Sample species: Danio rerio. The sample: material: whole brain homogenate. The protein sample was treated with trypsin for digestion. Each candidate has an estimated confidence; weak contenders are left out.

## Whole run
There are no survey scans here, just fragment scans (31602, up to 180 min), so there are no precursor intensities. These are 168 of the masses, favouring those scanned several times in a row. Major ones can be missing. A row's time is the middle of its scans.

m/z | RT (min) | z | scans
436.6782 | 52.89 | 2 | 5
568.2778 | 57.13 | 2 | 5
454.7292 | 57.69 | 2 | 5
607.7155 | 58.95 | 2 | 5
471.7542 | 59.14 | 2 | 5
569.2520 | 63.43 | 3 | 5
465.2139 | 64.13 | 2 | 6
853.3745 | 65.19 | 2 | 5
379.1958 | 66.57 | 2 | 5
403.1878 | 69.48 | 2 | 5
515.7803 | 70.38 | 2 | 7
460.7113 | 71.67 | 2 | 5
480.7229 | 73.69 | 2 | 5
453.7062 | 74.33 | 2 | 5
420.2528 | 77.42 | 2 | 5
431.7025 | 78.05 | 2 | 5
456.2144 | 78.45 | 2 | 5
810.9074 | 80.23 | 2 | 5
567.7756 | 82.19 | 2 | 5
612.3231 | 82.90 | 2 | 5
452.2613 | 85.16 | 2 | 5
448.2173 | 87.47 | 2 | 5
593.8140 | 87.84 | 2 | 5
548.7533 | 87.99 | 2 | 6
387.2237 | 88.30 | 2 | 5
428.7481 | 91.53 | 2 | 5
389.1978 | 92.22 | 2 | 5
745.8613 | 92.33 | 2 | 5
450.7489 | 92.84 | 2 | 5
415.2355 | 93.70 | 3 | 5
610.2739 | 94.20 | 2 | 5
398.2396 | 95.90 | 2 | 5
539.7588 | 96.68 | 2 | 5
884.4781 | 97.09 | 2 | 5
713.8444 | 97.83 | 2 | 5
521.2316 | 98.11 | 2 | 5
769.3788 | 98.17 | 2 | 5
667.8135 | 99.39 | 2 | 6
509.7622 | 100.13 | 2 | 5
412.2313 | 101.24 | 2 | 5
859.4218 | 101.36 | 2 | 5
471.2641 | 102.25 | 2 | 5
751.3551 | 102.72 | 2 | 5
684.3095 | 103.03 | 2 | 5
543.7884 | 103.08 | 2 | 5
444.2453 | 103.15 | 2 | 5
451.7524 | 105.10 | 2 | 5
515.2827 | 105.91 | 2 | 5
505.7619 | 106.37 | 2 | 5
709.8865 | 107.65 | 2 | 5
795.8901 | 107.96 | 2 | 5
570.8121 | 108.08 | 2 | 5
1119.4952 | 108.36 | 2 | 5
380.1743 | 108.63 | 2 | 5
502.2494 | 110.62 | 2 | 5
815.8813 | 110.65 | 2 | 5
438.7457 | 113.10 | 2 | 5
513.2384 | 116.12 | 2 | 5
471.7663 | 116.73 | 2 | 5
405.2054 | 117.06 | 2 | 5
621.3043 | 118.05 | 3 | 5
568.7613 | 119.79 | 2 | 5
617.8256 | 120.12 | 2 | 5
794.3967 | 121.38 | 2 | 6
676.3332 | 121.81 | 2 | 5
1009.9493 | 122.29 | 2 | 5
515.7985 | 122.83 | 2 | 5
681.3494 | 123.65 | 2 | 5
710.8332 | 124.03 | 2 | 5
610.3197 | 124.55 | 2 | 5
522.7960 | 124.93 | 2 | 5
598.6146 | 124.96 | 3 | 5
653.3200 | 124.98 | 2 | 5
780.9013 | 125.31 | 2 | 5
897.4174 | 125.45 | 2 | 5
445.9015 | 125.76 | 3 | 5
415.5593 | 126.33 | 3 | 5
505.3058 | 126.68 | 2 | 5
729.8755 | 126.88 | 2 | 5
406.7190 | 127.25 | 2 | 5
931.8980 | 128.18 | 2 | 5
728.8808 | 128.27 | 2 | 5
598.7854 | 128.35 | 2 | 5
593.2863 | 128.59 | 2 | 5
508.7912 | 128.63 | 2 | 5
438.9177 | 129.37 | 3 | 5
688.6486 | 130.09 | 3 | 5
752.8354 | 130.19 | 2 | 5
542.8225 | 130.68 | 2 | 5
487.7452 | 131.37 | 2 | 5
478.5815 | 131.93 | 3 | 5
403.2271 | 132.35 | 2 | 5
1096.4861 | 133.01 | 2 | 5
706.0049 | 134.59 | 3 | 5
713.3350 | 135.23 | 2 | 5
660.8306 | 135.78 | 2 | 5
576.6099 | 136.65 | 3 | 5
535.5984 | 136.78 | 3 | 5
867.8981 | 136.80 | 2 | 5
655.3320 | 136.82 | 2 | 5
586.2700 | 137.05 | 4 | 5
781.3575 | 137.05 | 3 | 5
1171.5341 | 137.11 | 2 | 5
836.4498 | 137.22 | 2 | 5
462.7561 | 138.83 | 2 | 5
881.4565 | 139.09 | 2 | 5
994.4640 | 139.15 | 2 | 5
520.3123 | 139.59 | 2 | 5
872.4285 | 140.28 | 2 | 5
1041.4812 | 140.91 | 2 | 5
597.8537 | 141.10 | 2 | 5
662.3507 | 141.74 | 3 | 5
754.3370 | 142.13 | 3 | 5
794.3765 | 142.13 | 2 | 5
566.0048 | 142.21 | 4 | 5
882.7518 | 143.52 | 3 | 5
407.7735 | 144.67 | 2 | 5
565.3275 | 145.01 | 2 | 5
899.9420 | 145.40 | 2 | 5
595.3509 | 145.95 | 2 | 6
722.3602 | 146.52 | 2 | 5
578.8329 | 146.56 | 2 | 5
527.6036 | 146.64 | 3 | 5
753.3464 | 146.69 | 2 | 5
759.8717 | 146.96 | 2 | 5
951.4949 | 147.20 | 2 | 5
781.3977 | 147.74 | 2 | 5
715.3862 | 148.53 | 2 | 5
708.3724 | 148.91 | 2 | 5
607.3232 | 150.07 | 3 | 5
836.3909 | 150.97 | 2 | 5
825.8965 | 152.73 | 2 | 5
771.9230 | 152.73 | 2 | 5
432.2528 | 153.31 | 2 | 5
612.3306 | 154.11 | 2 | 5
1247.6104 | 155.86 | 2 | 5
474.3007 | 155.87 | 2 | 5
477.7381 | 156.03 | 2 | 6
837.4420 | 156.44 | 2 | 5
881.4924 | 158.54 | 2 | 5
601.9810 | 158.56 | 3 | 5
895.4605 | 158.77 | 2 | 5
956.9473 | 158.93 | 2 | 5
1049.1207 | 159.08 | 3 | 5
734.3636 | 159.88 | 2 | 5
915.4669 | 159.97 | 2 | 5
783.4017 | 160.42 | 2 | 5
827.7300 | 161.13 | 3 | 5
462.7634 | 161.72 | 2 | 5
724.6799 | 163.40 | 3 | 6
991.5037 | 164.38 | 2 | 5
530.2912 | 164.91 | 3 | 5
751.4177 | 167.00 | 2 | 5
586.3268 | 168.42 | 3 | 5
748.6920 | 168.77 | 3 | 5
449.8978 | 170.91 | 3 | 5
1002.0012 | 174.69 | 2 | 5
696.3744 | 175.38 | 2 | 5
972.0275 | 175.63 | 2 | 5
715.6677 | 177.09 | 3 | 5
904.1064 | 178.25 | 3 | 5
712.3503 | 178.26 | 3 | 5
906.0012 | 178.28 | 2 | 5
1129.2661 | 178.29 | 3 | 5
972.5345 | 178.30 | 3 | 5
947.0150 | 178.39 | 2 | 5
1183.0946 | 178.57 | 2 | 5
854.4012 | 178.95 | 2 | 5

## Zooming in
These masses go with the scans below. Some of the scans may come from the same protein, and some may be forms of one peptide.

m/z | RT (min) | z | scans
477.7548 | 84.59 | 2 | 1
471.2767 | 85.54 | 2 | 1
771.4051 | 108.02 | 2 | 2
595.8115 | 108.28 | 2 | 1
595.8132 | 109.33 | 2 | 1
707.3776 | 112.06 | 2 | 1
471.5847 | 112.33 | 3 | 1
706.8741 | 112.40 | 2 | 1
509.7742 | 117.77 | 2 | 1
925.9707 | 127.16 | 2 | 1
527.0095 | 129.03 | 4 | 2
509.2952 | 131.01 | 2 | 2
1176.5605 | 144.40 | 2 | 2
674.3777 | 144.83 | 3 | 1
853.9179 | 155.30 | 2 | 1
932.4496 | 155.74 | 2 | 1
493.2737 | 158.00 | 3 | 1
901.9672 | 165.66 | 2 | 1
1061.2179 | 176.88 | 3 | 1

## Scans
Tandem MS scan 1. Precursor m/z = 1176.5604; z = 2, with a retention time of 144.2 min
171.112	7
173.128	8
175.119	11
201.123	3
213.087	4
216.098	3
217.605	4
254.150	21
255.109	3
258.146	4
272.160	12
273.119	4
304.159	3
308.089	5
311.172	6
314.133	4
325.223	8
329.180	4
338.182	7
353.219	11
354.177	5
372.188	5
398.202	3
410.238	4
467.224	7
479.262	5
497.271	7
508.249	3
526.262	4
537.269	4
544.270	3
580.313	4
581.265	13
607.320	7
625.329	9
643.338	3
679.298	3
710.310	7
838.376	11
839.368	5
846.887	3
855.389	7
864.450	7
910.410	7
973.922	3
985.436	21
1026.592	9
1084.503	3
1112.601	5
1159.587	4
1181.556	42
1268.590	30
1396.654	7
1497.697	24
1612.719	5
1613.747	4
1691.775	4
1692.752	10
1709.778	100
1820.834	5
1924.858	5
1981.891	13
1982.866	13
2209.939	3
Candidates, best first: {"VATVGSQPDTQSPVFQENYER": "confident, 99%"}
From: Methylcrotonoyl-CoA carboxylase beta chain, mitochondrial (mccc2, Q6NWI5)
Fragment assignments:
171.112	7	b2
173.128	8	int(TV-CO)
175.119	11	y1
201.123	3	int(TV)
213.087	4	int(PD)
216.098	3	int(SQ)
217.605	4	?
254.150	21	b3-H2O
255.109	3	int(GSQ-H2O)
258.146	4	int(TVG)
272.160	12	b3
273.119	4	int(GSQ)
304.159	3	y2
308.089	5	?
311.172	6	?
314.133	4	int(PDT)
325.223	8	?
329.180	4	int(ATVG)
338.182	7	?
353.219	11	b4-H2O
354.177	5	?
372.188	5	int(VGSQ)
398.202	3	?
410.238	4	b5-H2O
467.224	7	y3
479.262	5	?
497.271	7	b6-H2O
508.249	3	?
526.262	4	?
537.269	4	?
544.270	3	?
580.313	4	?
581.265	13	y4
607.320	7	?
625.329	9	b7-H2O
643.338	3	b7
679.298	3	?
710.310	7	y5
838.376	11	y6
839.368	5	?
846.887	3	y14-NH3++
855.389	7	y14++
864.450	7	?
910.410	7	y15-H2O++
973.922	3	?
985.436	21	y7
1026.592	9	?
1084.503	3	y8
1112.601	5	?
1159.587	4	?
1181.556	42	y9
1268.590	30	?
1396.654	7	y11
1497.697	24	y12
1612.719	5	y13
1613.747	4	?
1691.775	4	y14-H2O
1692.752	10	y14-NH3
1709.778	100	y14
1820.834	5	?
1924.858	5	y16
1981.891	13	y17
1982.866	13	?
2209.939	3	?

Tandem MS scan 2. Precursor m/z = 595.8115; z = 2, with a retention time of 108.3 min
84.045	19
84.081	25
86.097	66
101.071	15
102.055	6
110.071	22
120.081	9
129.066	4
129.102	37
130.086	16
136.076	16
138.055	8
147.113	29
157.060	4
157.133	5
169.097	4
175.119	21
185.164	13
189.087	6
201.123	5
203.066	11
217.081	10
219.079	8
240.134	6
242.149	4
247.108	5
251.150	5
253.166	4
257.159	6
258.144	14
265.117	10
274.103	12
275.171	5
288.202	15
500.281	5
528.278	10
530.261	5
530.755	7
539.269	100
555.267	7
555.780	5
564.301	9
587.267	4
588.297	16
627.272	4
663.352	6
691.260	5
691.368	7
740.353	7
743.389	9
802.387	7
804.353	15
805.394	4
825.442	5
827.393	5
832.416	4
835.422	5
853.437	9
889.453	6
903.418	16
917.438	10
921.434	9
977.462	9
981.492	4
Candidates, best first: {"ELFNGDQVLR": "possible, 50%", "KELEERMQK": "unlikely, 25%"}
From: Carboxypeptidase A4 (cpa4, Q6GMH9), if the peptide is right
Fragment assignments, assuming the first:
84.045	19	imm. E-H2O
84.081	25	?
86.097	66	imm. L/I
101.071	15	imm. Q
102.055	6	a1
110.071	22	?
120.081	9	imm. F
129.066	4	?
129.102	37	?
130.086	16	?
136.076	16	?
138.055	8	?
147.113	29	?
157.060	4	?
157.133	5	?
169.097	4	?
175.119	21	y1
185.164	13	?
189.087	6	?
201.123	5	?
203.066	11	?
217.081	10	?
219.079	8	?
240.134	6	?
242.149	4	?
247.108	5	?
251.150	5	?
253.166	4	?
257.159	6	?
258.144	14	?
265.117	10	?
274.103	12	?
275.171	5	?
288.202	15	y2
500.281	5	?
528.278	10	?
530.261	5	?
530.755	7	?
539.269	100	?
555.267	7	?
555.780	5	?
564.301	9	?
587.267	4	?
588.297	16	?
627.272	4	?
663.352	6	?
691.260	5	?
691.368	7	?
740.353	7	?
743.389	9	?
802.387	7	?
804.353	15	b7
805.394	4	?
825.442	5	?
827.393	5	?
832.416	4	?
835.422	5	?
853.437	9	?
889.453	6	?
903.418	16	b8
917.438	10	?
921.434	9	?
977.462	9	?
981.492	4	?

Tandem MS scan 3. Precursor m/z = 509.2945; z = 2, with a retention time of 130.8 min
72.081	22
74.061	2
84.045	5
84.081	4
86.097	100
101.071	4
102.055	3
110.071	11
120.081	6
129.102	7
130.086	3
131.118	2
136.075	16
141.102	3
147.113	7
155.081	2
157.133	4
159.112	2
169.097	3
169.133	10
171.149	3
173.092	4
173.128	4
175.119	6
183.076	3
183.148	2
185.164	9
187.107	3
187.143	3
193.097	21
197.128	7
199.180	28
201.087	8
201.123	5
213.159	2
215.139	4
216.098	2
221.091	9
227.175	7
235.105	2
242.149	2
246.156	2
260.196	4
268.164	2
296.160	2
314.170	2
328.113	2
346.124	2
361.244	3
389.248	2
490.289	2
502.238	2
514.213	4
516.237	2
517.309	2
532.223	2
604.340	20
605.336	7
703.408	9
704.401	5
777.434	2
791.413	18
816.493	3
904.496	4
Candidates, best first: {"ILSVDETIK": "probable, 85%"}
From: T-complex protein 1 subunit eta (cct7, Q8JHG7)
Fragment assignments:
72.081	22	imm. V
74.061	2	imm. T
84.045	5	imm. E-H2O
84.081	4	imm. K-NH3
86.097	100	imm. L/I
101.071	4	?
102.055	3	imm. E
110.071	11	?
120.081	6	?
129.102	7	y1-H2O
130.086	3	y1-NH3
131.118	2	?
136.075	16	?
141.102	3	?
147.113	7	y1
155.081	2	?
157.133	4	?
159.112	2	int(SV-CO)
169.097	3	int(SV-H2O)
169.133	10	?
171.149	3	?
173.092	4	?
173.128	4	int(LS-CO)
175.119	6	?
183.076	3	?
183.148	2	?
185.164	9	?
187.107	3	int(SV)
187.143	3	int(TI-CO)
193.097	21	?
197.128	7	int(TI-H2O)
199.180	28	a2
201.087	8	?
201.123	5	int(LS)
213.159	2	?
215.139	4	int(TI)
216.098	2	?
221.091	9	?
227.175	7	b2
235.105	2	?
242.149	2	?
246.156	2	?
260.196	4	y2
268.164	2	?
296.160	2	?
314.170	2	?
328.113	2	int(DET-H2O)
346.124	2	int(DET)
361.244	3	y3
389.248	2	?
490.289	2	y4
502.238	2	?
514.213	4	?
516.237	2	?
517.309	2	?
532.223	2	?
604.340	20	?
605.336	7	?
703.408	9	?
704.401	5	?
777.434	2	?
791.413	18	y7
816.493	3	?
904.496	4	y8
Probably mixed in: EALVSQLTR (2+, m/z 508.79): y1 175.119, b2 201.087, b3 314.170, y3 389.248, y4 517.309, y5 604.340, y6 703.408, y7 816.493

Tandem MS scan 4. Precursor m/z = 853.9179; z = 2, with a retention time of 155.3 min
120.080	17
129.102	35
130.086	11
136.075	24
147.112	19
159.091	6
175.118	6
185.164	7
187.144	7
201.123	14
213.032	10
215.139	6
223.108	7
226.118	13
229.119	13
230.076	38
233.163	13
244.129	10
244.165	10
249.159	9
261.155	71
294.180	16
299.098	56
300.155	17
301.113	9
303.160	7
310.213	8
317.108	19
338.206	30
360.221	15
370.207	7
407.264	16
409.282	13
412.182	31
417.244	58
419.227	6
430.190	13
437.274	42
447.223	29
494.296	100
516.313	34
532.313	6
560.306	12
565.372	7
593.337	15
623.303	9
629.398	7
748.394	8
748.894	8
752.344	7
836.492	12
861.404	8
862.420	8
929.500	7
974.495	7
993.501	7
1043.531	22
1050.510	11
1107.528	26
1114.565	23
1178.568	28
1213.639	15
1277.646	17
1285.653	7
Candidates, best first: {"NDSIVAGGGAIEM[Oxidation]ELSK": "confident, 99%"}
From: T-complex protein 1 subunit eta (cct7, Q8JHG7)
Fragment assignments:
120.080	17	?
129.102	35	y1-H2O
130.086	11	y1-NH3
136.075	24	?
147.112	19	y1
159.091	6	?
175.118	6	?
185.164	7	?
187.144	7	?
201.123	14	?
213.032	10	?
215.139	6	?
223.108	7	?
226.118	13	?
229.119	13	?
230.076	38	b2
233.163	13	?
244.129	10	?
244.165	10	?
249.159	9	?
261.155	71	?
294.180	16	?
299.098	56	b3-H2O
300.155	17	?
301.113	9	?
303.160	7	?
310.213	8	?
317.108	19	b3
338.206	30	?
360.221	15	?
370.207	7	?
407.264	16	?
409.282	13	?
412.182	31	b4-H2O
417.244	58	?
419.227	6	?
430.190	13	b4
437.274	42	?
447.223	29	?
494.296	100	?
516.313	34	?
532.313	6	?
560.306	12	?
565.372	7	?
593.337	15	?
623.303	9	y5
629.398	7	?
748.394	8	?
748.894	8	?
752.344	7	y6
836.492	12	?
861.404	8	?
862.420	8	?
929.500	7	?
974.495	7	?
993.501	7	y9
1043.531	22	y11-CH4SO
1050.510	11	y10
1107.528	26	y11
1114.565	23	y12-CH4SO
1178.568	28	y12
1213.639	15	y13-CH4SO
1277.646	17	y13
1285.653	7	?

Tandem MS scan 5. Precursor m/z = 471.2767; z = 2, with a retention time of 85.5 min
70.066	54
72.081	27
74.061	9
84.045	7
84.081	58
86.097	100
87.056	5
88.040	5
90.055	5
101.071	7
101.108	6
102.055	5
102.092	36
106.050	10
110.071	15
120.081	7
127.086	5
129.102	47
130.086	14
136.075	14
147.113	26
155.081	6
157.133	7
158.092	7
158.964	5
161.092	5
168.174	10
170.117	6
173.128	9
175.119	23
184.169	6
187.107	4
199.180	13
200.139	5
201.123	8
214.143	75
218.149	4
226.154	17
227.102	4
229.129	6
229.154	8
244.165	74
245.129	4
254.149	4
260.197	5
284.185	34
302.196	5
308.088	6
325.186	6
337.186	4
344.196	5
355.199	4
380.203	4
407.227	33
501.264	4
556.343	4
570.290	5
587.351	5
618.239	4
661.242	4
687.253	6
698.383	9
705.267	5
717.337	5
Candidates, best first: {"KPEPFVPK": "confident, 99%"}
From: Uncharacterized protein si:dkey-178k16.1 isoform X1 (si:dkey-178k16.1, A0AB32TJ90)
Fragment assignments:
70.066	54	imm. P
72.081	27	imm. V
74.061	9	?
84.045	7	imm. E-H2O
84.081	58	imm. K-NH3
86.097	100	?
87.056	5	?
88.040	5	?
90.055	5	?
101.071	7	?
101.108	6	a1
102.055	5	imm. E
102.092	36	?
106.050	10	?
110.071	15	?
120.081	7	imm. F
127.086	5	?
129.102	47	y1-H2O
130.086	14	y1-NH3
136.075	14	?
147.113	26	y1
155.081	6	?
157.133	7	?
158.092	7	?
158.964	5	?
161.092	5	?
168.174	10	?
170.117	6	?
173.128	9	?
175.119	23	?
184.169	6	?
187.107	4	?
199.180	13	?
200.139	5	?
201.123	8	?
214.143	75	?
218.149	4	?
226.154	17	b2
227.102	4	?
229.129	6	?
229.154	8	?
244.165	74	y2
245.129	4	?
254.149	4	?
260.197	5	?
284.185	34	?
302.196	5	?
308.088	6	?
325.186	6	?
337.186	4	b3-H2O
344.196	5	int(PFV)
355.199	4	b3
380.203	4	?
407.227	33	y7++
501.264	4	?
556.343	4	?
570.290	5	int(PEPFV)
587.351	5	y5
618.239	4	?
661.242	4	?
687.253	6	?
698.383	9	b6
705.267	5	?
717.337	5	?

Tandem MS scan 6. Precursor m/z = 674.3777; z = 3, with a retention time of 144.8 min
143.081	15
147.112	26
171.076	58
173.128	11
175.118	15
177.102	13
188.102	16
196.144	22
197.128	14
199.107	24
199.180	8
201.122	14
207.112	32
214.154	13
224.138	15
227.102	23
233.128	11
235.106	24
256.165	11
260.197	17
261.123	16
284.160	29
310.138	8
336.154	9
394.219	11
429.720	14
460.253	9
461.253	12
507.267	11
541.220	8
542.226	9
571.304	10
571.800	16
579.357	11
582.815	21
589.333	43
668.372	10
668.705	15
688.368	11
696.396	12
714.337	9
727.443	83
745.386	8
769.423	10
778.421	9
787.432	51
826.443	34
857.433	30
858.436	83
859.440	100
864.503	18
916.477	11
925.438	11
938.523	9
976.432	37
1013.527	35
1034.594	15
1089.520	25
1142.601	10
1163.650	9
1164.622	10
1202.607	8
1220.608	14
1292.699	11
Candidates, best first: {"QLKPYVEEGLHPQTIIR": "confident, 99%"}
From: T-complex protein 1 subunit eta (cct7, Q8JHG7)
Fragment assignments:
143.081	15	?
147.112	26	?
171.076	58	?
173.128	11	?
175.118	15	y1
177.102	13	?
188.102	16	?
196.144	22	?
197.128	14	?
199.107	24	?
199.180	8	?
201.122	14	?
207.112	32	?
214.154	13	a2
224.138	15	b2-H2O
227.102	23	?
233.128	11	?
235.106	24	?
256.165	11	?
260.197	17	?
261.123	16	?
284.160	29	?
310.138	8	?
336.154	9	?
394.219	11	?
429.720	14	?
460.253	9	?
461.253	12	?
507.267	11	?
541.220	8	?
542.226	9	?
571.304	10	?
571.800	16	?
579.357	11	?
582.815	21	?
589.333	43	?
668.372	10	precursor-H2O+++
668.705	15	precursor-NH3+++
688.368	11	?
696.396	12	?
714.337	9	?
727.443	83	y6
745.386	8	?
769.423	10	?
778.421	9	?
787.432	51	?
826.443	34	y14++
857.433	30	?
858.436	83	?
859.440	100	?
864.503	18	y7
916.477	11	?
925.438	11	?
938.523	9	y16-NH3++
976.432	37	?
1013.527	35	?
1034.594	15	?
1089.520	25	?
1142.601	10	?
1163.650	9	y10
1164.622	10	?
1202.607	8	?
1220.608	14	?
1292.699	11	y11
Probably mixed in: SFTPEPTPPTFK (2+, m/z 674.84): y1 147.112, b2 235.106, b3 336.154, y5 589.333, y7 787.432, y8 916.477, y9 1013.527

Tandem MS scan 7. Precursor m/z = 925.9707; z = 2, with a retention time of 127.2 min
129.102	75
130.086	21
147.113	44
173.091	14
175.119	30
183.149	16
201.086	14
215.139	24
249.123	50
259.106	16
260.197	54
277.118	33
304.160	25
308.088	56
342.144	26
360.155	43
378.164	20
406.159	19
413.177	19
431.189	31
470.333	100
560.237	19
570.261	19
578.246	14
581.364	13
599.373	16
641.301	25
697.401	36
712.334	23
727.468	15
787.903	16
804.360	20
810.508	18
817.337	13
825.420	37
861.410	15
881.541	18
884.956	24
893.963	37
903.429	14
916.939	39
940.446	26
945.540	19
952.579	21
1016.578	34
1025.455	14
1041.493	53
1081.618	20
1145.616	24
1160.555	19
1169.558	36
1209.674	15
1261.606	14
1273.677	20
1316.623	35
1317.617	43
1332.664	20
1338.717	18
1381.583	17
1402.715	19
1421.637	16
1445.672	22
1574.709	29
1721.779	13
Candidates, best first: {"EFTAEQEAAM[Oxidation]KEPIIK": "probable, 90%"}
From: Methylcrotonoyl-CoA carboxylase beta chain, mitochondrial (mccc2, Q6NWI5)
Fragment assignments:
129.102	75	y1-H2O
130.086	21	y1-NH3
147.113	44	y1
173.091	14	?
175.119	30	?
183.149	16	?
201.086	14	?
215.139	24	?
249.123	50	a2
259.106	16	b2-H2O
260.197	54	y2
277.118	33	b2
304.160	25	?
308.088	56	?
342.144	26	?
360.155	43	b3-H2O
378.164	20	b3
406.159	19	?
413.177	19	?
431.189	31	b4-H2O
470.333	100	y4
560.237	19	b5-H2O
570.261	19	?
578.246	14	b5
581.364	13	y5-H2O
599.373	16	y5
641.301	25	?
697.401	36	?
712.334	23	?
727.468	15	y6
787.903	16	y14++
804.360	20	?
810.508	18	y7-CH4SO
817.337	13	b7-H2O
825.420	37	?
861.410	15	?
881.541	18	y8-CH4SO
884.956	24	?
893.963	37	precursor-CH4SO++
903.429	14	?
916.939	39	?
940.446	26	?
945.540	19	y8
952.579	21	y9-CH4SO
1016.578	34	y9
1025.455	14	?
1041.493	53	?
1081.618	20	y10-CH4SO
1145.616	24	y10
1160.555	19	?
1169.558	36	?
1209.674	15	y11-CH4SO
1261.606	14	?
1273.677	20	y11
1316.623	35	?
1317.617	43	?
1332.664	20	?
1338.717	18	y12-CH4SO
1381.583	17	b12
1402.715	19	y12
1421.637	16	?
1445.672	22	?
1574.709	29	b14-NH3
1721.779	13	?
Probably mixed in: KFEEFQTDLAAHEER (2+, m/z 925.44): y1 175.119, y2 304.160, y4 570.261, y5 641.301, y6 712.334, y7 825.420, y8 940.446, b8 1025.455, y9 1041.493, y11 1316.623, y14 1721.779

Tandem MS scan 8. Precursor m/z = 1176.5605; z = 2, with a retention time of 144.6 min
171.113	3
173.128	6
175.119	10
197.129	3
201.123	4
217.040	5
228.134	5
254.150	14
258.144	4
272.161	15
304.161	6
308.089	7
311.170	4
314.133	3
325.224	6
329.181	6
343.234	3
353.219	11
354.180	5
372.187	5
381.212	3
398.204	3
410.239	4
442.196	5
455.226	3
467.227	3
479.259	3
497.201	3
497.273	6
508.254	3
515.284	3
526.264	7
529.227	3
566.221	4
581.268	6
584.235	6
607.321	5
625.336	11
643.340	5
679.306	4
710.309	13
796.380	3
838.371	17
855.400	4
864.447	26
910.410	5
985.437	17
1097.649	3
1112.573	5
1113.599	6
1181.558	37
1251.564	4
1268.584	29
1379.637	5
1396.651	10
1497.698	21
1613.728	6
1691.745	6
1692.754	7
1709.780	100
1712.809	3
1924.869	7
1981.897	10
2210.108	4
Same precursor as scan 1 and at about the same time. Recurring here: that scan's y7, y9, y11, y12, y14, y14++, y16 and y17.
Candidates, best first: {"VATVGSQPDTQSPVFQENYER": "confident, 99%"}
From: Methylcrotonoyl-CoA carboxylase beta chain, mitochondrial (mccc2, Q6NWI5)
Fragment assignments:
171.113	3	b2
173.128	6	int(TV-CO)
175.119	10	y1
197.129	3	int(PV)
201.123	4	int(TV)
217.040	5	?
228.134	5	?
254.150	14	b3-H2O
258.144	4	int(TVG)
272.161	15	b3
304.161	6	y2
308.089	7	?
311.170	4	?
314.133	3	int(PDT)
325.224	6	?
329.181	6	int(ATVG)
343.234	3	?
353.219	11	b4-H2O
354.180	5	?
372.187	5	int(VGSQ)
381.212	3	?
398.204	3	?
410.239	4	b5-H2O
442.196	5	int(QPDT)
455.226	3	?
467.227	3	y3
479.259	3	?
497.201	3	?
497.273	6	b6-H2O
508.254	3	?
515.284	3	b6
526.264	7	?
529.227	3	int(PDTQS)
566.221	4	?
581.268	6	y4
584.235	6	?
607.321	5	?
625.336	11	b7-H2O
643.340	5	b7
679.306	4	?
710.309	13	y5
796.380	3	?
838.371	17	y6
855.400	4	y14++
864.447	26	?
910.410	5	y15-H2O++
985.437	17	y7
1097.649	3	?
1112.573	5	?
1113.599	6	?
1181.558	37	y9
1251.564	4	?
1268.584	29	y10
1379.637	5	?
1396.651	10	y11
1497.698	21	y12
1613.728	6	?
1691.745	6	?
1692.754	7	y14-NH3
1709.780	100	y14
1712.809	3	?
1924.869	7	y16
1981.897	10	y17
2210.108	4	?

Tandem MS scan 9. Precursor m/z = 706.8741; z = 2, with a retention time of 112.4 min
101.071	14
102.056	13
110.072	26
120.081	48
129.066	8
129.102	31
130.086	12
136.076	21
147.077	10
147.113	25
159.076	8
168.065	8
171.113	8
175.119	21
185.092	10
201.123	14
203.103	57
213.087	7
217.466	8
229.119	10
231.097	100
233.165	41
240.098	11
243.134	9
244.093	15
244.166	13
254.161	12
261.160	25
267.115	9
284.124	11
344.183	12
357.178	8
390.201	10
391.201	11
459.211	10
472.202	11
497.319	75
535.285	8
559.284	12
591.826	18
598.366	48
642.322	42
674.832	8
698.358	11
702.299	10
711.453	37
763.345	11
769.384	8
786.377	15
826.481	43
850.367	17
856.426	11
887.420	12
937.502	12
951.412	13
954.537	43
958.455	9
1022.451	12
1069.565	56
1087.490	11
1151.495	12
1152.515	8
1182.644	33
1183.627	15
Candidates, best first: {"TELDQDLTPRPK": "confident, 99%"}
From: Uncharacterized protein si:dkey-178k16.1 isoform X1 (si:dkey-178k16.1, A0AB32TJ90)
Fragment assignments:
101.071	14	imm. Q
102.056	13	imm. E
110.072	26	?
120.081	48	?
129.066	8	?
129.102	31	y1-H2O
130.086	12	y1-NH3
136.076	21	?
147.077	10	?
147.113	25	y1
159.076	8	?
168.065	8	?
171.113	8	?
175.119	21	?
185.092	10	?
201.123	14	int(LD-CO)
203.103	57	a2
213.087	7	b2-H2O
217.466	8	?
229.119	10	int(LD)
231.097	100	b2
233.165	41	?
240.098	11	?
243.134	9	int(EL)
244.093	15	int(DQ)
244.166	13	y2
254.161	12	int(PR)
261.160	25	?
267.115	9	?
284.124	11	?
344.183	12	b3
357.178	8	int(LDQ)
390.201	10	?
391.201	11	?
459.211	10	b4
472.202	11	int(LDQD)
497.319	75	y4
535.285	8	y9++
559.284	12	?
591.826	18	y10++
598.366	48	y5
642.322	42	?
674.832	8	?
698.358	11	precursor-NH3++
702.299	10	b6
711.453	37	y6
763.345	11	?
769.384	8	?
786.377	15	?
826.481	43	y7
850.367	17	?
856.426	11	?
887.420	12	?
937.502	12	y8-NH3
951.412	13	?
954.537	43	y8
958.455	9	?
1022.451	12	?
1069.565	56	y9
1087.490	11	?
1151.495	12	?
1152.515	8	?
1182.644	33	y10
1183.627	15	?
Probably mixed in: FLEATSGM[Oxidation]SPAER (2+, m/z 706.33): y1 175.119, b2 261.160, b3 390.201, y5 559.284, y7 763.345, y8 850.367, y10 1022.451, y11 1151.495

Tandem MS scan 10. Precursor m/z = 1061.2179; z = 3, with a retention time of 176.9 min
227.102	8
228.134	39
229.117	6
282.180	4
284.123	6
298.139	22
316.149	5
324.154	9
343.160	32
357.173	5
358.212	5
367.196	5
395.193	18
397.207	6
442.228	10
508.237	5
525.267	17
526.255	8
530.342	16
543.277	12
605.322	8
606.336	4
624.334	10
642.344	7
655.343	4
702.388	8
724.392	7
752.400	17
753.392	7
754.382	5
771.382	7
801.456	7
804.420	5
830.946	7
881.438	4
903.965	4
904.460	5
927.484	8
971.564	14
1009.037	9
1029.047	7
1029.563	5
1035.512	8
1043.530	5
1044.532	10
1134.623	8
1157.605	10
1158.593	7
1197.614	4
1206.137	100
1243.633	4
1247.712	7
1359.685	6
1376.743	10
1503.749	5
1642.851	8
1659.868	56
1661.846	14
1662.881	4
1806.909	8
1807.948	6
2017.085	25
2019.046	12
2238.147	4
Candidates, best first: {"NLDVTVEPPEAPLFPADELYGIVGDNLKR": "confident, 99%"}
From: Methylcrotonoyl-CoA carboxylase beta chain, mitochondrial (mccc2, Q6NWI5)
Fragment assignments:
227.102	8	int(EP)
228.134	39	b2
229.117	6	int(LD)
282.180	4	int(APL)
284.123	6	int(PAD)
298.139	22	int(PEA)
316.149	5	int(DVT)
324.154	9	int(EPP)
343.160	32	b3
357.173	5	?
358.212	5	int(PLF)
367.196	5	?
395.193	18	int(PPEA)
397.207	6	?
442.228	10	b4
508.237	5	?
525.267	17	b5-H2O
526.255	8	b5-NH3
530.342	16	y4
543.277	12	b5
605.322	8	?
606.336	4	?
624.334	10	b6-H2O
642.344	7	b6
655.343	4	int(PEAPLF)
702.388	8	y6
724.392	7	?
752.400	17	?
753.392	7	?
754.382	5	?
771.382	7	b7
801.456	7	y7
804.420	5	?
830.946	7	?
881.438	4	?
903.965	4	y16++
904.460	5	y16++ isotope
927.484	8	?
971.564	14	y9
1009.037	9	y18++
1029.047	7	?
1029.563	5	?
1035.512	8	?
1043.530	5	?
1044.532	10	?
1134.623	8	y10
1157.605	10	y21++
1158.593	7	?
1197.614	4	y22-NH3++
1206.137	100	y22++
1243.633	4	?
1247.712	7	y11
1359.685	6	?
1376.743	10	y12
1503.749	5	?
1642.851	8	y15-NH3
1659.868	56	y15
1661.846	14	?
1662.881	4	?
1806.909	8	?
1807.948	6	?
2017.085	25	y18
2019.046	12	?
2238.147	4	?

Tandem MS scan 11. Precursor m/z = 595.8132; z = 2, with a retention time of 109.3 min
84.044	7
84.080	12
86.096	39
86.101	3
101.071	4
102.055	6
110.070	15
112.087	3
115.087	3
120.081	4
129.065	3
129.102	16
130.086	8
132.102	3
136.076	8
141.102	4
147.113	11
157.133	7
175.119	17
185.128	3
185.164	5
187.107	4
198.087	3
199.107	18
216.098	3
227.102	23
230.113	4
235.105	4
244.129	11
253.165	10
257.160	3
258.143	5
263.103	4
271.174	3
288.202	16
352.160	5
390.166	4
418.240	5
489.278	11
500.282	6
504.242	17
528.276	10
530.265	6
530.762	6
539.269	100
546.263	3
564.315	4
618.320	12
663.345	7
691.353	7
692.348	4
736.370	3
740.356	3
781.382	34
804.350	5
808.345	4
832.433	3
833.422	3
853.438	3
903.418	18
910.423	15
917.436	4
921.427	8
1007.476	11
Candidates, best first: {"ELFNGDQVLR": "possible, 55%"}
From: Carboxypeptidase A4 (cpa4, Q6GMH9), if the peptide is right
Fragment assignments:
84.044	7	imm. E-H2O
84.080	12	?
86.096	39	imm. L/I
86.101	3	?
101.071	4	imm. Q
102.055	6	a1
110.070	15	?
112.087	3	imm. R-NH3
115.087	3	?
120.081	4	imm. F
129.065	3	?
129.102	16	?
130.086	8	?
132.102	3	?
136.076	8	?
141.102	4	?
147.113	11	?
157.133	7	?
175.119	17	y1
185.128	3	?
185.164	5	?
187.107	4	?
198.087	3	?
199.107	18	?
216.098	3	?
227.102	23	?
230.113	4	?
235.105	4	?
244.129	11	?
253.165	10	?
257.160	3	?
258.143	5	?
263.103	4	?
271.174	3	y2-NH3
288.202	16	y2
352.160	5	?
390.166	4	?
418.240	5	?
489.278	11	?
500.282	6	?
504.242	17	b4
528.276	10	?
530.265	6	?
530.762	6	?
539.269	100	?
546.263	3	?
564.315	4	?
618.320	12	?
663.345	7	?
691.353	7	?
692.348	4	?
736.370	3	?
740.356	3	?
781.382	34	?
804.350	5	b7
808.345	4	?
832.433	3	?
833.422	3	?
853.438	3	?
903.418	18	b8
910.423	15	?
917.436	4	?
921.427	8	?
1007.476	11	?

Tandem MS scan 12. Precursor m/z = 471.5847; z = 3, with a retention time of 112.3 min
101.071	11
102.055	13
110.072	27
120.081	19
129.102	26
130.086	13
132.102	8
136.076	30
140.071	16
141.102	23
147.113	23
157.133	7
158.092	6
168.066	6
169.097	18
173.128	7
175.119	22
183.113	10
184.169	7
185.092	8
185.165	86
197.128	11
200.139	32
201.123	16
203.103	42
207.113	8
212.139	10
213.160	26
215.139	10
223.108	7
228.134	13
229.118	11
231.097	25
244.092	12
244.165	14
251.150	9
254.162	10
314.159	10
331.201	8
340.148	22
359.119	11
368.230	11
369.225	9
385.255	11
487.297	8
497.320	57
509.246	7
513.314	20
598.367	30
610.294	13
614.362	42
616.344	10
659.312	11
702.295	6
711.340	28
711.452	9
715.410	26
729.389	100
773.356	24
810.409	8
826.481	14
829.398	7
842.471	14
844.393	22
The same neutral mass as scan 9, at another charge and at about the same time. Shared peaks include scan 9's b2, b6, y1, y2, y4, y5, y6 and y7.
Candidates, best first: {"TELDQDLTPRPK": "confident, 99%"}
From: Uncharacterized protein si:dkey-178k16.1 isoform X1 (si:dkey-178k16.1, A0AB32TJ90)
Fragment assignments:
101.071	11	imm. Q
102.055	13	imm. E
110.072	27	?
120.081	19	?
129.102	26	y1-H2O
130.086	13	y1-NH3
132.102	8	?
136.076	30	?
140.071	16	?
141.102	23	?
147.113	23	y1
157.133	7	?
158.092	6	?
168.066	6	?
169.097	18	?
173.128	7	?
175.119	22	?
183.113	10	?
184.169	7	?
185.092	8	?
185.165	86	?
197.128	11	?
200.139	32	?
201.123	16	?
203.103	42	a2
207.113	8	?
212.139	10	?
213.160	26	?
215.139	10	?
223.108	7	?
228.134	13	?
229.118	11	?
231.097	25	b2
244.092	12	?
244.165	14	y2
251.150	9	?
254.162	10	?
314.159	10	?
331.201	8	?
340.148	22	?
359.119	11	?
368.230	11	?
369.225	9	?
385.255	11	?
487.297	8	?
497.320	57	y4
509.246	7	?
513.314	20	?
598.367	30	y5
610.294	13	?
614.362	42	?
616.344	10	?
659.312	11	?
702.295	6	b6
711.340	28	?
711.452	9	y6
715.410	26	?
729.389	100	?
773.356	24	?
810.409	8	?
826.481	14	y7
829.398	7	?
842.471	14	?
844.393	22	?
Probably mixed in: VLDTGAPIR (2+, m/z 471.27): y1 175.119, b2 213.160, y3 385.255, y5 513.314, y6 614.362, y7 729.389, y8 842.471

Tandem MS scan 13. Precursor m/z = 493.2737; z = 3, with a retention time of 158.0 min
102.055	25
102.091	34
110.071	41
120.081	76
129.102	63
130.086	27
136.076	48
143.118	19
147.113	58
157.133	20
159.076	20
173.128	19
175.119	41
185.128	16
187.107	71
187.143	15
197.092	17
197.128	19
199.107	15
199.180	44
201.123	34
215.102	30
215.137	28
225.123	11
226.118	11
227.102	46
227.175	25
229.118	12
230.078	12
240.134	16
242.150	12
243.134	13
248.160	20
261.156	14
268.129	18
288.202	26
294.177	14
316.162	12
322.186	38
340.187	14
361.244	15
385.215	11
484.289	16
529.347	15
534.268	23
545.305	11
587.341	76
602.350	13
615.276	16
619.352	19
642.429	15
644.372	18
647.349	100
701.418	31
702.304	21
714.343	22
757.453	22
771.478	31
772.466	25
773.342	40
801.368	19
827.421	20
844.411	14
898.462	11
Candidates, best first: {"ALHPDLPFPEITK": "confident, 99%"}
From: High-mobility group 20B (hmg20b, Q503Z1)
Fragment assignments:
102.055	25	imm. E
102.091	34	?
110.071	41	imm. H
120.081	76	imm. F
129.102	63	y1-H2O
130.086	27	y1-NH3
136.076	48	?
143.118	19	?
147.113	58	y1
157.133	20	a2
159.076	20	?
173.128	19	?
175.119	41	?
185.128	16	b2
187.107	71	?
187.143	15	?
197.092	17	?
197.128	19	?
199.107	15	?
199.180	44	?
201.123	34	?
215.102	30	?
215.137	28	?
225.123	11	?
226.118	11	?
227.102	46	?
227.175	25	?
229.118	12	?
230.078	12	?
240.134	16	?
242.150	12	?
243.134	13	?
248.160	20	y2
261.156	14	?
268.129	18	?
288.202	26	?
294.177	14	y5++
316.162	12	?
322.186	38	b3
340.187	14	int(PEI)
361.244	15	y3
385.215	11	?
484.289	16	?
529.347	15	?
534.268	23	b5
545.305	11	?
587.341	76	y5
602.350	13	?
615.276	16	?
619.352	19	a6
642.429	15	?
644.372	18	?
647.349	100	b6
701.418	31	?
702.304	21	?
714.343	22	?
757.453	22	?
771.478	31	?
772.466	25	?
773.342	40	?
801.368	19	?
827.421	20	?
844.411	14	?
898.462	11	?

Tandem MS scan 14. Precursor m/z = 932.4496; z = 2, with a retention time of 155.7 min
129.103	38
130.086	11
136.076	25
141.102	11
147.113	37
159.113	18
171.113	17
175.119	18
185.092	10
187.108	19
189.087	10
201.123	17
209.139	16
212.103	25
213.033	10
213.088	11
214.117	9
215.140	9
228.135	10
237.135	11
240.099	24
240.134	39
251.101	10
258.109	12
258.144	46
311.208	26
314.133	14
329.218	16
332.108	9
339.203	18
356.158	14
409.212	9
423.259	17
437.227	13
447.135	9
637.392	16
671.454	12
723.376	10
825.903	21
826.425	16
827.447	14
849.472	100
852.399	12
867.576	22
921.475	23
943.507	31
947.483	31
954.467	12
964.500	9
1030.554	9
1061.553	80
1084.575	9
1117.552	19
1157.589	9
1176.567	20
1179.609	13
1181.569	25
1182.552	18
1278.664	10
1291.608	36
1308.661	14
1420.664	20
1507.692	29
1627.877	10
Candidates, best first: {"LGSVSEDDPDPDTLYLK": "confident, 99%"}
From: Uncharacterized protein si:dkey-178k16.1 isoform X1 (si:dkey-178k16.1, A0AB32TJ90)
Fragment assignments:
129.103	38	y1-H2O
130.086	11	y1-NH3
136.076	25	imm. Y
141.102	11	?
147.113	37	y1
159.113	18	int(SV-CO)
171.113	17	b2
175.119	18	?
185.092	10	int(DP-CO)
187.108	19	int(SV)
189.087	10	?
201.123	17	?
209.139	16	?
212.103	25	?
213.033	10	?
213.088	11	int(DP)
214.117	9	?
215.140	9	int(TL)
228.135	10	?
237.135	11	?
240.099	24	?
240.134	39	b3-H2O
251.101	10	?
258.109	12	?
258.144	46	b3
311.208	26	?
314.133	14	int(PDT)
329.218	16	?
332.108	9	int(SED)
339.203	18	b4-H2O
356.158	14	?
409.212	9	?
423.259	17	y3
437.227	13	?
447.135	9	int(SEDD)
637.392	16	y5
671.454	12	?
723.376	10	?
825.903	21	?
826.425	16	?
827.447	14	?
849.472	100	y7
852.399	12	?
867.576	22	?
921.475	23	?
943.507	31	?
947.483	31	y8-NH3
954.467	12	?
964.500	9	y8
1030.554	9	?
1061.553	80	y9
1084.575	9	?
1117.552	19	?
1157.589	9	?
1176.567	20	y10
1179.609	13	?
1181.569	25	?
1182.552	18	?
1278.664	10	?
1291.608	36	y11
1308.661	14	?
1420.664	20	y12
1507.692	29	y13
1627.877	10	?

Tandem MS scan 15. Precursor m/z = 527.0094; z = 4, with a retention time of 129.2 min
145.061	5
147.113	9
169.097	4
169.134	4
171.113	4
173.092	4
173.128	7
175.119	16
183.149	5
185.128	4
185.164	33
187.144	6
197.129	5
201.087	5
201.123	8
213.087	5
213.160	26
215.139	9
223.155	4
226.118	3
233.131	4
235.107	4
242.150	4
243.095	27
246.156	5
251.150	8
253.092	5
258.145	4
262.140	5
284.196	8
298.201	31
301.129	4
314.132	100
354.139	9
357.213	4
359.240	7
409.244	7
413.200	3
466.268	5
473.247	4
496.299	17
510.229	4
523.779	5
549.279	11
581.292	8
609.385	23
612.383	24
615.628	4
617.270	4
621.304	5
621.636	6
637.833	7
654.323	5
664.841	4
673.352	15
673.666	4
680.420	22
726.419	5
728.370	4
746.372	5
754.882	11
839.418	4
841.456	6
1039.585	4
Candidates, best first: {"SGVTDHYALDDNHALHLAR": "confident, 99%"}
From: Methylcrotonoyl-CoA carboxylase beta chain, mitochondrial (mccc2, Q6NWI5)
Fragment assignments:
145.061	5	b2
147.113	9	?
169.097	4	?
169.134	4	?
171.113	4	?
173.092	4	?
173.128	7	?
175.119	16	y1
183.149	5	?
185.128	4	?
185.164	33	?
187.144	6	?
197.129	5	?
201.087	5	?
201.123	8	?
213.087	5	?
213.160	26	?
215.139	9	?
223.155	4	?
226.118	3	b3-H2O
233.131	4	?
235.107	4	?
242.150	4	?
243.095	27	?
246.156	5	y2
251.150	8	?
253.092	5	?
258.145	4	int(GVT)
262.140	5	?
284.196	8	?
298.201	31	?
301.129	4	?
314.132	100	?
354.139	9	int(TDH)
357.213	4	?
359.240	7	y3
409.244	7	y7++
413.200	3	?
466.268	5	y8++
473.247	4	?
496.299	17	y4
510.229	4	?
523.779	5	y9++
549.279	11	y14+++
581.292	8	y10++
609.385	23	y5
612.383	24	?
615.628	4	?
617.270	4	?
621.304	5	y16+++
621.636	6	y16+++ isotope
637.833	7	y11++
654.323	5	y17+++
664.841	4	y12-NH3++
673.352	15	y12++
673.666	4	?
680.420	22	y6
726.419	5	?
728.370	4	?
746.372	5	y13-NH3++
754.882	11	y13++
839.418	4	?
841.456	6	?
1039.585	4	?

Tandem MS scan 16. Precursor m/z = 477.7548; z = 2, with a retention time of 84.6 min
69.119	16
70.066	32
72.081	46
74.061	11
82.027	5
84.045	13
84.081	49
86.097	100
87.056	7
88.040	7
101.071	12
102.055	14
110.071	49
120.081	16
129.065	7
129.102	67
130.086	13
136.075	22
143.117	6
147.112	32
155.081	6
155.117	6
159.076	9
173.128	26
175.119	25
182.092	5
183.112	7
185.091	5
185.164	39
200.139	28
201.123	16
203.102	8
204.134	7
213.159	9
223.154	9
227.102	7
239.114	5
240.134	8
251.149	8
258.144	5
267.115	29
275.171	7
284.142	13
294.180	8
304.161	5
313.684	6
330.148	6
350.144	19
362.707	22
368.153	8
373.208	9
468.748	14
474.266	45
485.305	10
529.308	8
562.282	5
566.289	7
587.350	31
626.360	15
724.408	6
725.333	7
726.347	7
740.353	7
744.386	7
Candidates, best first: {"ETHLGIER": "confident, 98%"}
From: Uncharacterized protein si:dkey-178k16.1 isoform X1 (si:dkey-178k16.1, A0AB32TJ90)
Fragment assignments:
69.119	16	?
70.066	32	?
72.081	46	?
74.061	11	imm. T
82.027	5	?
84.045	13	imm. E-H2O
84.081	49	?
86.097	100	imm. L/I
87.056	7	?
88.040	7	?
101.071	12	?
102.055	14	a1
110.071	49	imm. H
120.081	16	?
129.065	7	?
129.102	67	?
130.086	13	?
136.075	22	?
143.117	6	?
147.112	32	?
155.081	6	?
155.117	6	?
159.076	9	?
173.128	26	?
175.119	25	y1
182.092	5	?
183.112	7	?
185.091	5	?
185.164	39	?
200.139	28	?
201.123	16	?
203.102	8	a2
204.134	7	?
213.159	9	?
223.154	9	?
227.102	7	?
239.114	5	?
240.134	8	?
251.149	8	?
258.144	5	?
267.115	29	?
275.171	7	?
284.142	13	?
294.180	8	y5++
304.161	5	y2
313.684	6	?
330.148	6	?
350.144	19	b3-H2O
362.707	22	y6++
368.153	8	b3
373.208	9	?
468.748	14	precursor-H2O++
474.266	45	y4
485.305	10	?
529.308	8	?
562.282	5	?
566.289	7	?
587.350	31	y5
626.360	15	?
724.408	6	y6
725.333	7	?
726.347	7	?
740.353	7	?
744.386	7	?

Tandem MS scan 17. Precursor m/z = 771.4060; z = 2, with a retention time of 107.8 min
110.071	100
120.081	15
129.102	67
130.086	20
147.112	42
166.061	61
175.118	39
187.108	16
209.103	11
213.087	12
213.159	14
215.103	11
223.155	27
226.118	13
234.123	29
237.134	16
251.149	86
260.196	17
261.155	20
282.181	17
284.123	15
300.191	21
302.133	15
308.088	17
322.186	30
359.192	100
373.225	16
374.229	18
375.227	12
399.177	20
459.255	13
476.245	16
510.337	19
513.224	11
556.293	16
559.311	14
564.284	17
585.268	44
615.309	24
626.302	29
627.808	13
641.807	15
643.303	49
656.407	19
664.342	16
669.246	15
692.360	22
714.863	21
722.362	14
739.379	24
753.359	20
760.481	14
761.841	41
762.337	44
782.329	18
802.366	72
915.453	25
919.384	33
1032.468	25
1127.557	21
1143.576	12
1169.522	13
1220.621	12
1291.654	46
Candidates, best first: {"IHAESEDHIHILK": "confident, 99%"}
From: Carboxypeptidase A4 (cpa4, Q6GMH9)
Fragment assignments:
110.071	100	imm. H
120.081	15	?
129.102	67	y1-H2O
130.086	20	y1-NH3
147.112	42	y1
166.061	61	?
175.118	39	?
187.108	16	?
209.103	11	?
213.087	12	?
213.159	14	?
215.103	11	?
223.155	27	a2
226.118	13	?
234.123	29	?
237.134	16	?
251.149	86	b2
260.196	17	y2
261.155	20	?
282.181	17	?
284.123	15	?
300.191	21	?
302.133	15	?
308.088	17	?
322.186	30	b3
359.192	100	?
373.225	16	?
374.229	18	?
375.227	12	?
399.177	20	?
459.255	13	?
476.245	16	?
510.337	19	y4
513.224	11	?
556.293	16	?
559.311	14	?
564.284	17	?
585.268	44	b10++
615.309	24	?
626.302	29	?
627.808	13	?
641.807	15	b11++
643.303	49	?
656.407	19	?
664.342	16	?
669.246	15	?
692.360	22	?
714.863	21	y12++
722.362	14	?
739.379	24	?
753.359	20	?
760.481	14	y6
761.841	41	?
762.337	44	?
782.329	18	b7
802.366	72	?
915.453	25	?
919.384	33	b8
1032.468	25	b9
1127.557	21	?
1143.576	12	?
1169.522	13	b10
1220.621	12	y10
1291.654	46	y11

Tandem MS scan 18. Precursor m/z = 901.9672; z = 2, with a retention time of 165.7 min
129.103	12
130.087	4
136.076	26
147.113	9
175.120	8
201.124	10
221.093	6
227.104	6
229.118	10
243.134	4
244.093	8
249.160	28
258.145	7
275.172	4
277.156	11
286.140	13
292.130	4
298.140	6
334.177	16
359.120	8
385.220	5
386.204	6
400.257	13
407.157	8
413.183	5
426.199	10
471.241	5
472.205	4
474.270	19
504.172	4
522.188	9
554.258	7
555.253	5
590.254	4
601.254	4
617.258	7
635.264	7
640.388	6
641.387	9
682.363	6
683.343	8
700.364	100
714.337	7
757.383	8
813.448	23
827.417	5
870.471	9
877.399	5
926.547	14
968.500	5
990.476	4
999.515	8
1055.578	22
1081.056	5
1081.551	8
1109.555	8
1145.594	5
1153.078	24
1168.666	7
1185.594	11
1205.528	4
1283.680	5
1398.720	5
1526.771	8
Candidates, best first: {"IYGADDIELLPEAQQK": "confident, 99%"}
From: C-1-tetrahydrofolate synthase, cytoplasmic (mthfd1b, Q7ZVV5)
Fragment assignments:
129.103	12	y1-H2O
130.087	4	y1-NH3
136.076	26	imm. Y
147.113	9	y1
175.120	8	?
201.124	10	int(DI-CO)
221.093	6	int(YG)
227.104	6	int(PE)
229.118	10	int(DI)
243.134	4	int(IE)
244.093	8	int(GAD)
249.160	28	a2
258.145	7	y2-NH3
275.172	4	y2
277.156	11	b2
286.140	13	?
292.130	4	int(YGA)
298.140	6	int(PEA)
334.177	16	b3
359.120	8	int(GADD)
385.220	5	y3-H2O
386.204	6	y3-NH3
400.257	13	?
407.157	8	int(YGAD)
413.183	5	?
426.199	10	int(PEAQ)
471.241	5	?
472.205	4	?
474.270	19	y4
504.172	4	?
522.188	9	?
554.258	7	int(PEAQQ)
555.253	5	?
590.254	4	?
601.254	4	?
617.258	7	b6-H2O
635.264	7	b6
640.388	6	?
641.387	9	?
682.363	6	y6-H2O
683.343	8	y6-NH3
700.364	100	y6
714.337	7	?
757.383	8	?
813.448	23	y7
827.417	5	?
870.471	9	?
877.399	5	b8
926.547	14	y8
968.500	5	?
990.476	4	b9
999.515	8	?
1055.578	22	y9
1081.056	5	?
1081.551	8	?
1109.555	8	?
1145.594	5	?
1153.078	24	?
1168.666	7	y10
1185.594	11	?
1205.528	4	?
1283.680	5	y11
1398.720	5	y12
1526.771	8	y14
Probably mixed in: GFNEGLWEIENNPGVK (2+, m/z 901.94): y4 400.257, y7 757.383, y8 870.471, y9 999.515, y10 1185.594

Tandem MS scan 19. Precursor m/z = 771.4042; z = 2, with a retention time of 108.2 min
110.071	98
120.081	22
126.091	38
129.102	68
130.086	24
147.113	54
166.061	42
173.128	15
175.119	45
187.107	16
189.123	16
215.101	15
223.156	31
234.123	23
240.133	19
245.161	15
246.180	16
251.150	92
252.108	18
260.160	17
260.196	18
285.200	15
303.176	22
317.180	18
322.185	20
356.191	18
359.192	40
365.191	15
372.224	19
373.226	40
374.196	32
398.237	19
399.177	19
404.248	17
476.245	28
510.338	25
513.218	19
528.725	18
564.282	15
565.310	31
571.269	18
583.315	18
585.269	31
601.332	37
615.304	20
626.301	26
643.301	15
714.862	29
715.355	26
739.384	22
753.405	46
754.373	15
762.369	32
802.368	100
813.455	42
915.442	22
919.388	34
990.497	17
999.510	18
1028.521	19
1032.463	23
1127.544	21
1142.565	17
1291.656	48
Same precursor as scan 17 and at about the same time. Recurring here: that scan's b8, b9, b10++, y1, y2, y4, y11 and y12++.
Candidates, best first: {"IHAESEDHIHILK": "confident, 99%"}
From: Carboxypeptidase A4 (cpa4, Q6GMH9)
Fragment assignments:
110.071	98	imm. H
120.081	22	?
126.091	38	?
129.102	68	y1-H2O
130.086	24	y1-NH3
147.113	54	y1
166.061	42	?
173.128	15	?
175.119	45	?
187.107	16	?
189.123	16	?
215.101	15	?
223.156	31	a2
234.123	23	?
240.133	19	?
245.161	15	?
246.180	16	?
251.150	92	b2
252.108	18	?
260.160	17	?
260.196	18	y2
285.200	15	?
303.176	22	?
317.180	18	?
322.185	20	b3
356.191	18	?
359.192	40	?
365.191	15	?
372.224	19	?
373.226	40	?
374.196	32	?
398.237	19	?
399.177	19	?
404.248	17	?
476.245	28	?
510.338	25	y4
513.218	19	?
528.725	18	?
564.282	15	?
565.310	31	?
571.269	18	?
583.315	18	?
585.269	31	b10++
601.332	37	?
615.304	20	?
626.301	26	?
643.301	15	?
714.862	29	y12++
715.355	26	?
739.384	22	?
753.405	46	?
754.373	15	?
762.369	32	?
802.368	100	?
813.455	42	?
915.442	22	?
919.388	34	b8
990.497	17	?
999.510	18	?
1028.521	19	?
1032.463	23	b9
1127.544	21	?
1142.565	17	?
1291.656	48	y11

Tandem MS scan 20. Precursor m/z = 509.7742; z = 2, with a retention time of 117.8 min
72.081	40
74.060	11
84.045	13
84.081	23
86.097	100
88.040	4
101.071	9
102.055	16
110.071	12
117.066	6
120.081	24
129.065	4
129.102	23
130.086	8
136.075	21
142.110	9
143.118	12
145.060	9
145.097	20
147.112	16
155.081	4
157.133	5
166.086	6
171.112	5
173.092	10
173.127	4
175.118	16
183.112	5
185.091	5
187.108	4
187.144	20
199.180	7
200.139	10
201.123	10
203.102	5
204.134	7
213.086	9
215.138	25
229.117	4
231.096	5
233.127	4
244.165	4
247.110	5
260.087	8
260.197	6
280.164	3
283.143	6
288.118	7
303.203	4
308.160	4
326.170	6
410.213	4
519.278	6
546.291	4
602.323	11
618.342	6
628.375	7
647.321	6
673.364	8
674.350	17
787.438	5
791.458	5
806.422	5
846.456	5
Candidates, best first: {"TADLVSEVGK": "confident, 99%"}
From: C-1-tetrahydrofolate synthase, cytoplasmic (mthfd1b, Q7ZVV5)
Fragment assignments:
72.081	40	imm. V
74.060	11	a1
84.045	13	imm. E-H2O
84.081	23	imm. K-NH3
86.097	100	imm. L/I
88.040	4	imm. D
101.071	9	?
102.055	16	imm. E
110.071	12	?
117.066	6	?
120.081	24	?
129.065	4	?
129.102	23	y1-H2O
130.086	8	y1-NH3
136.075	21	?
142.110	9	?
143.118	12	?
145.060	9	?
145.097	20	a2
147.112	16	y1
155.081	4	b2-H2O
157.133	5	?
166.086	6	?
171.112	5	?
173.092	10	b2
173.127	4	?
175.118	16	?
183.112	5	?
185.091	5	?
187.108	4	y2-NH3
187.144	20	?
199.180	7	?
200.139	10	?
201.123	10	?
203.102	5	?
204.134	7	y2
213.086	9	?
215.138	25	?
229.117	4	?
231.096	5	?
233.127	4	?
244.165	4	?
247.110	5	?
260.087	8	?
260.197	6	?
280.164	3	?
283.143	6	?
288.118	7	b3
303.203	4	y3
308.160	4	?
326.170	6	?
410.213	4	?
519.278	6	y5
546.291	4	?
602.323	11	?
618.342	6	y6
628.375	7	?
647.321	6	?
673.364	8	?
674.350	17	?
787.438	5	?
791.458	5	?
806.422	5	?
846.456	5	y8

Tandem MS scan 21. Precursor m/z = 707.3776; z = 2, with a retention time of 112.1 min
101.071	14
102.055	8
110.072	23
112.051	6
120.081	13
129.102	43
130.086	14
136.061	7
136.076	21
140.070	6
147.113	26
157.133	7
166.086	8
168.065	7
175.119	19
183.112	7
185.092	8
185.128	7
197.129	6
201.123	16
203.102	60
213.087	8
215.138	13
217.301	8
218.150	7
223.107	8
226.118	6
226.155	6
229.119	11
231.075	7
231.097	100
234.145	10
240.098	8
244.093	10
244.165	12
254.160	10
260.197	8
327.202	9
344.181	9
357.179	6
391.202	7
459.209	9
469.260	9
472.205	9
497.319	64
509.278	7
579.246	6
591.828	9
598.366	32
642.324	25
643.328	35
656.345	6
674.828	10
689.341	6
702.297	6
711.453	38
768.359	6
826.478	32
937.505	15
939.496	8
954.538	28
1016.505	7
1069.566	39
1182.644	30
Candidates, best first: {"TELDQDLTPRPK with an M+1 precursor": "confident, 99%"}
From: Uncharacterized protein si:dkey-178k16.1 isoform X1 (si:dkey-178k16.1, A0AB32TJ90)
Fragment assignments:
101.071	14	imm. Q
102.055	8	imm. E
110.072	23	?
112.051	6	?
120.081	13	?
129.102	43	y1-H2O
130.086	14	y1-NH3
136.061	7	?
136.076	21	?
140.070	6	?
147.113	26	y1
157.133	7	?
166.086	8	?
168.065	7	?
175.119	19	?
183.112	7	?
185.092	8	?
185.128	7	?
197.129	6	int(LT-H2O)
201.123	16	int(LD-CO)
203.102	60	a2
213.087	8	b2-H2O
215.138	13	int(LT)
217.301	8	?
218.150	7	?
223.107	8	?
226.118	6	?
226.155	6	y2-H2O
229.119	11	int(LD)
231.075	7	?
231.097	100	b2
234.145	10	?
240.098	8	?
244.093	10	int(DQ)
244.165	12	y2
254.160	10	int(PR)
260.197	8	?
327.202	9	?
344.181	9	b3
357.179	6	int(LDQ)
391.202	7	?
459.209	9	b4
469.260	9	y8-NH3++
472.205	9	int(LDQD)
497.319	64	y4
509.278	7	?
579.246	6	?
591.828	9	y10++
598.366	32	y5
642.324	25	?
643.328	35	?
656.345	6	y11++
674.828	10	?
689.341	6	?
702.297	6	b6
711.453	38	y6
768.359	6	?
826.478	32	y7
937.505	15	y8-NH3
939.496	8	?
954.538	28	y8
1016.505	7	?
1069.566	39	y9
1182.644	30	y10

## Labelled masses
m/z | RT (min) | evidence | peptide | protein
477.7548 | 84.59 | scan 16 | ETHLGIER | si:dkey-178k16.1
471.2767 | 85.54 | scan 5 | KPEPFVPK | si:dkey-178k16.1
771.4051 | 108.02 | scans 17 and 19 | IHAESEDHIHILK | cpa4
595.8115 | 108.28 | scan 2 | ELFNGDQVLR (uncertain) | cpa4, if the peptide is right
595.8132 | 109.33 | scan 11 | ELFNGDQVLR (uncertain) | cpa4, if the peptide is right
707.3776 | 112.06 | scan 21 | TELDQDLTPRPK with an M+1 precursor | si:dkey-178k16.1
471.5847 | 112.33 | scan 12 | TELDQDLTPRPK | si:dkey-178k16.1
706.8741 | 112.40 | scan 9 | TELDQDLTPRPK | si:dkey-178k16.1
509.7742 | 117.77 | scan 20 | TADLVSEVGK | mthfd1b
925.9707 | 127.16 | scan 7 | EFTAEQEAAM[Oxidation]KEPIIK | mccc2
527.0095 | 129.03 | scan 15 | SGVTDHYALDDNHALHLAR | mccc2
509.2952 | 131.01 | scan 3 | ILSVDETIK | cct7
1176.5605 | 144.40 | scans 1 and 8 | VATVGSQPDTQSPVFQENYER | mccc2
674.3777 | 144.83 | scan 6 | QLKPYVEEGLHPQTIIR | cct7
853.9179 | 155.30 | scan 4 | NDSIVAGGGAIEM[Oxidation]ELSK | cct7
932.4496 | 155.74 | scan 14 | LGSVSEDDPDPDTLYLK | si:dkey-178k16.1
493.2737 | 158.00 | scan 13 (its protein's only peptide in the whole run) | ALHPDLPFPEITK | hmg20b (rests on one peptide)
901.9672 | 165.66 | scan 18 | IYGADDIELLPEAQQK | mthfd1b
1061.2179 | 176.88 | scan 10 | NLDVTVEPPEAPLFPADELYGIVGDNLKR | mccc2

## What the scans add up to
- Scans 1, 7, 8, 10 and 15: 4 peptides of Methylcrotonoyl-CoA carboxylase beta chain, mitochondrial (mccc2, Q6NWI5). These scans cover residues 31-51, 273-291, 302-330 and 499-514 of its 566 residues.
- Scans 3, 4 and 6: 3 peptides of T-complex protein 1 subunit eta (cct7, Q8JHG7). These scans cover residues 107-123, 402-418 and 513-521 of its 547 residues.
- Scans 5, 9, 12, 14, 16 and 21: 4 peptides of Uncharacterized protein si:dkey-178k16.1 isoform X1 (si:dkey-178k16.1, A0AB32TJ90). These scans cover residues 468-479, 963-987 and 1083-1090 of its 1290 residues.
- Scans 18 and 20: 2 peptides of C-1-tetrahydrofolate synthase, cytoplasmic (mthfd1b, Q7ZVV5). These scans cover residues 198-207 and 832-847 of its 934 residues.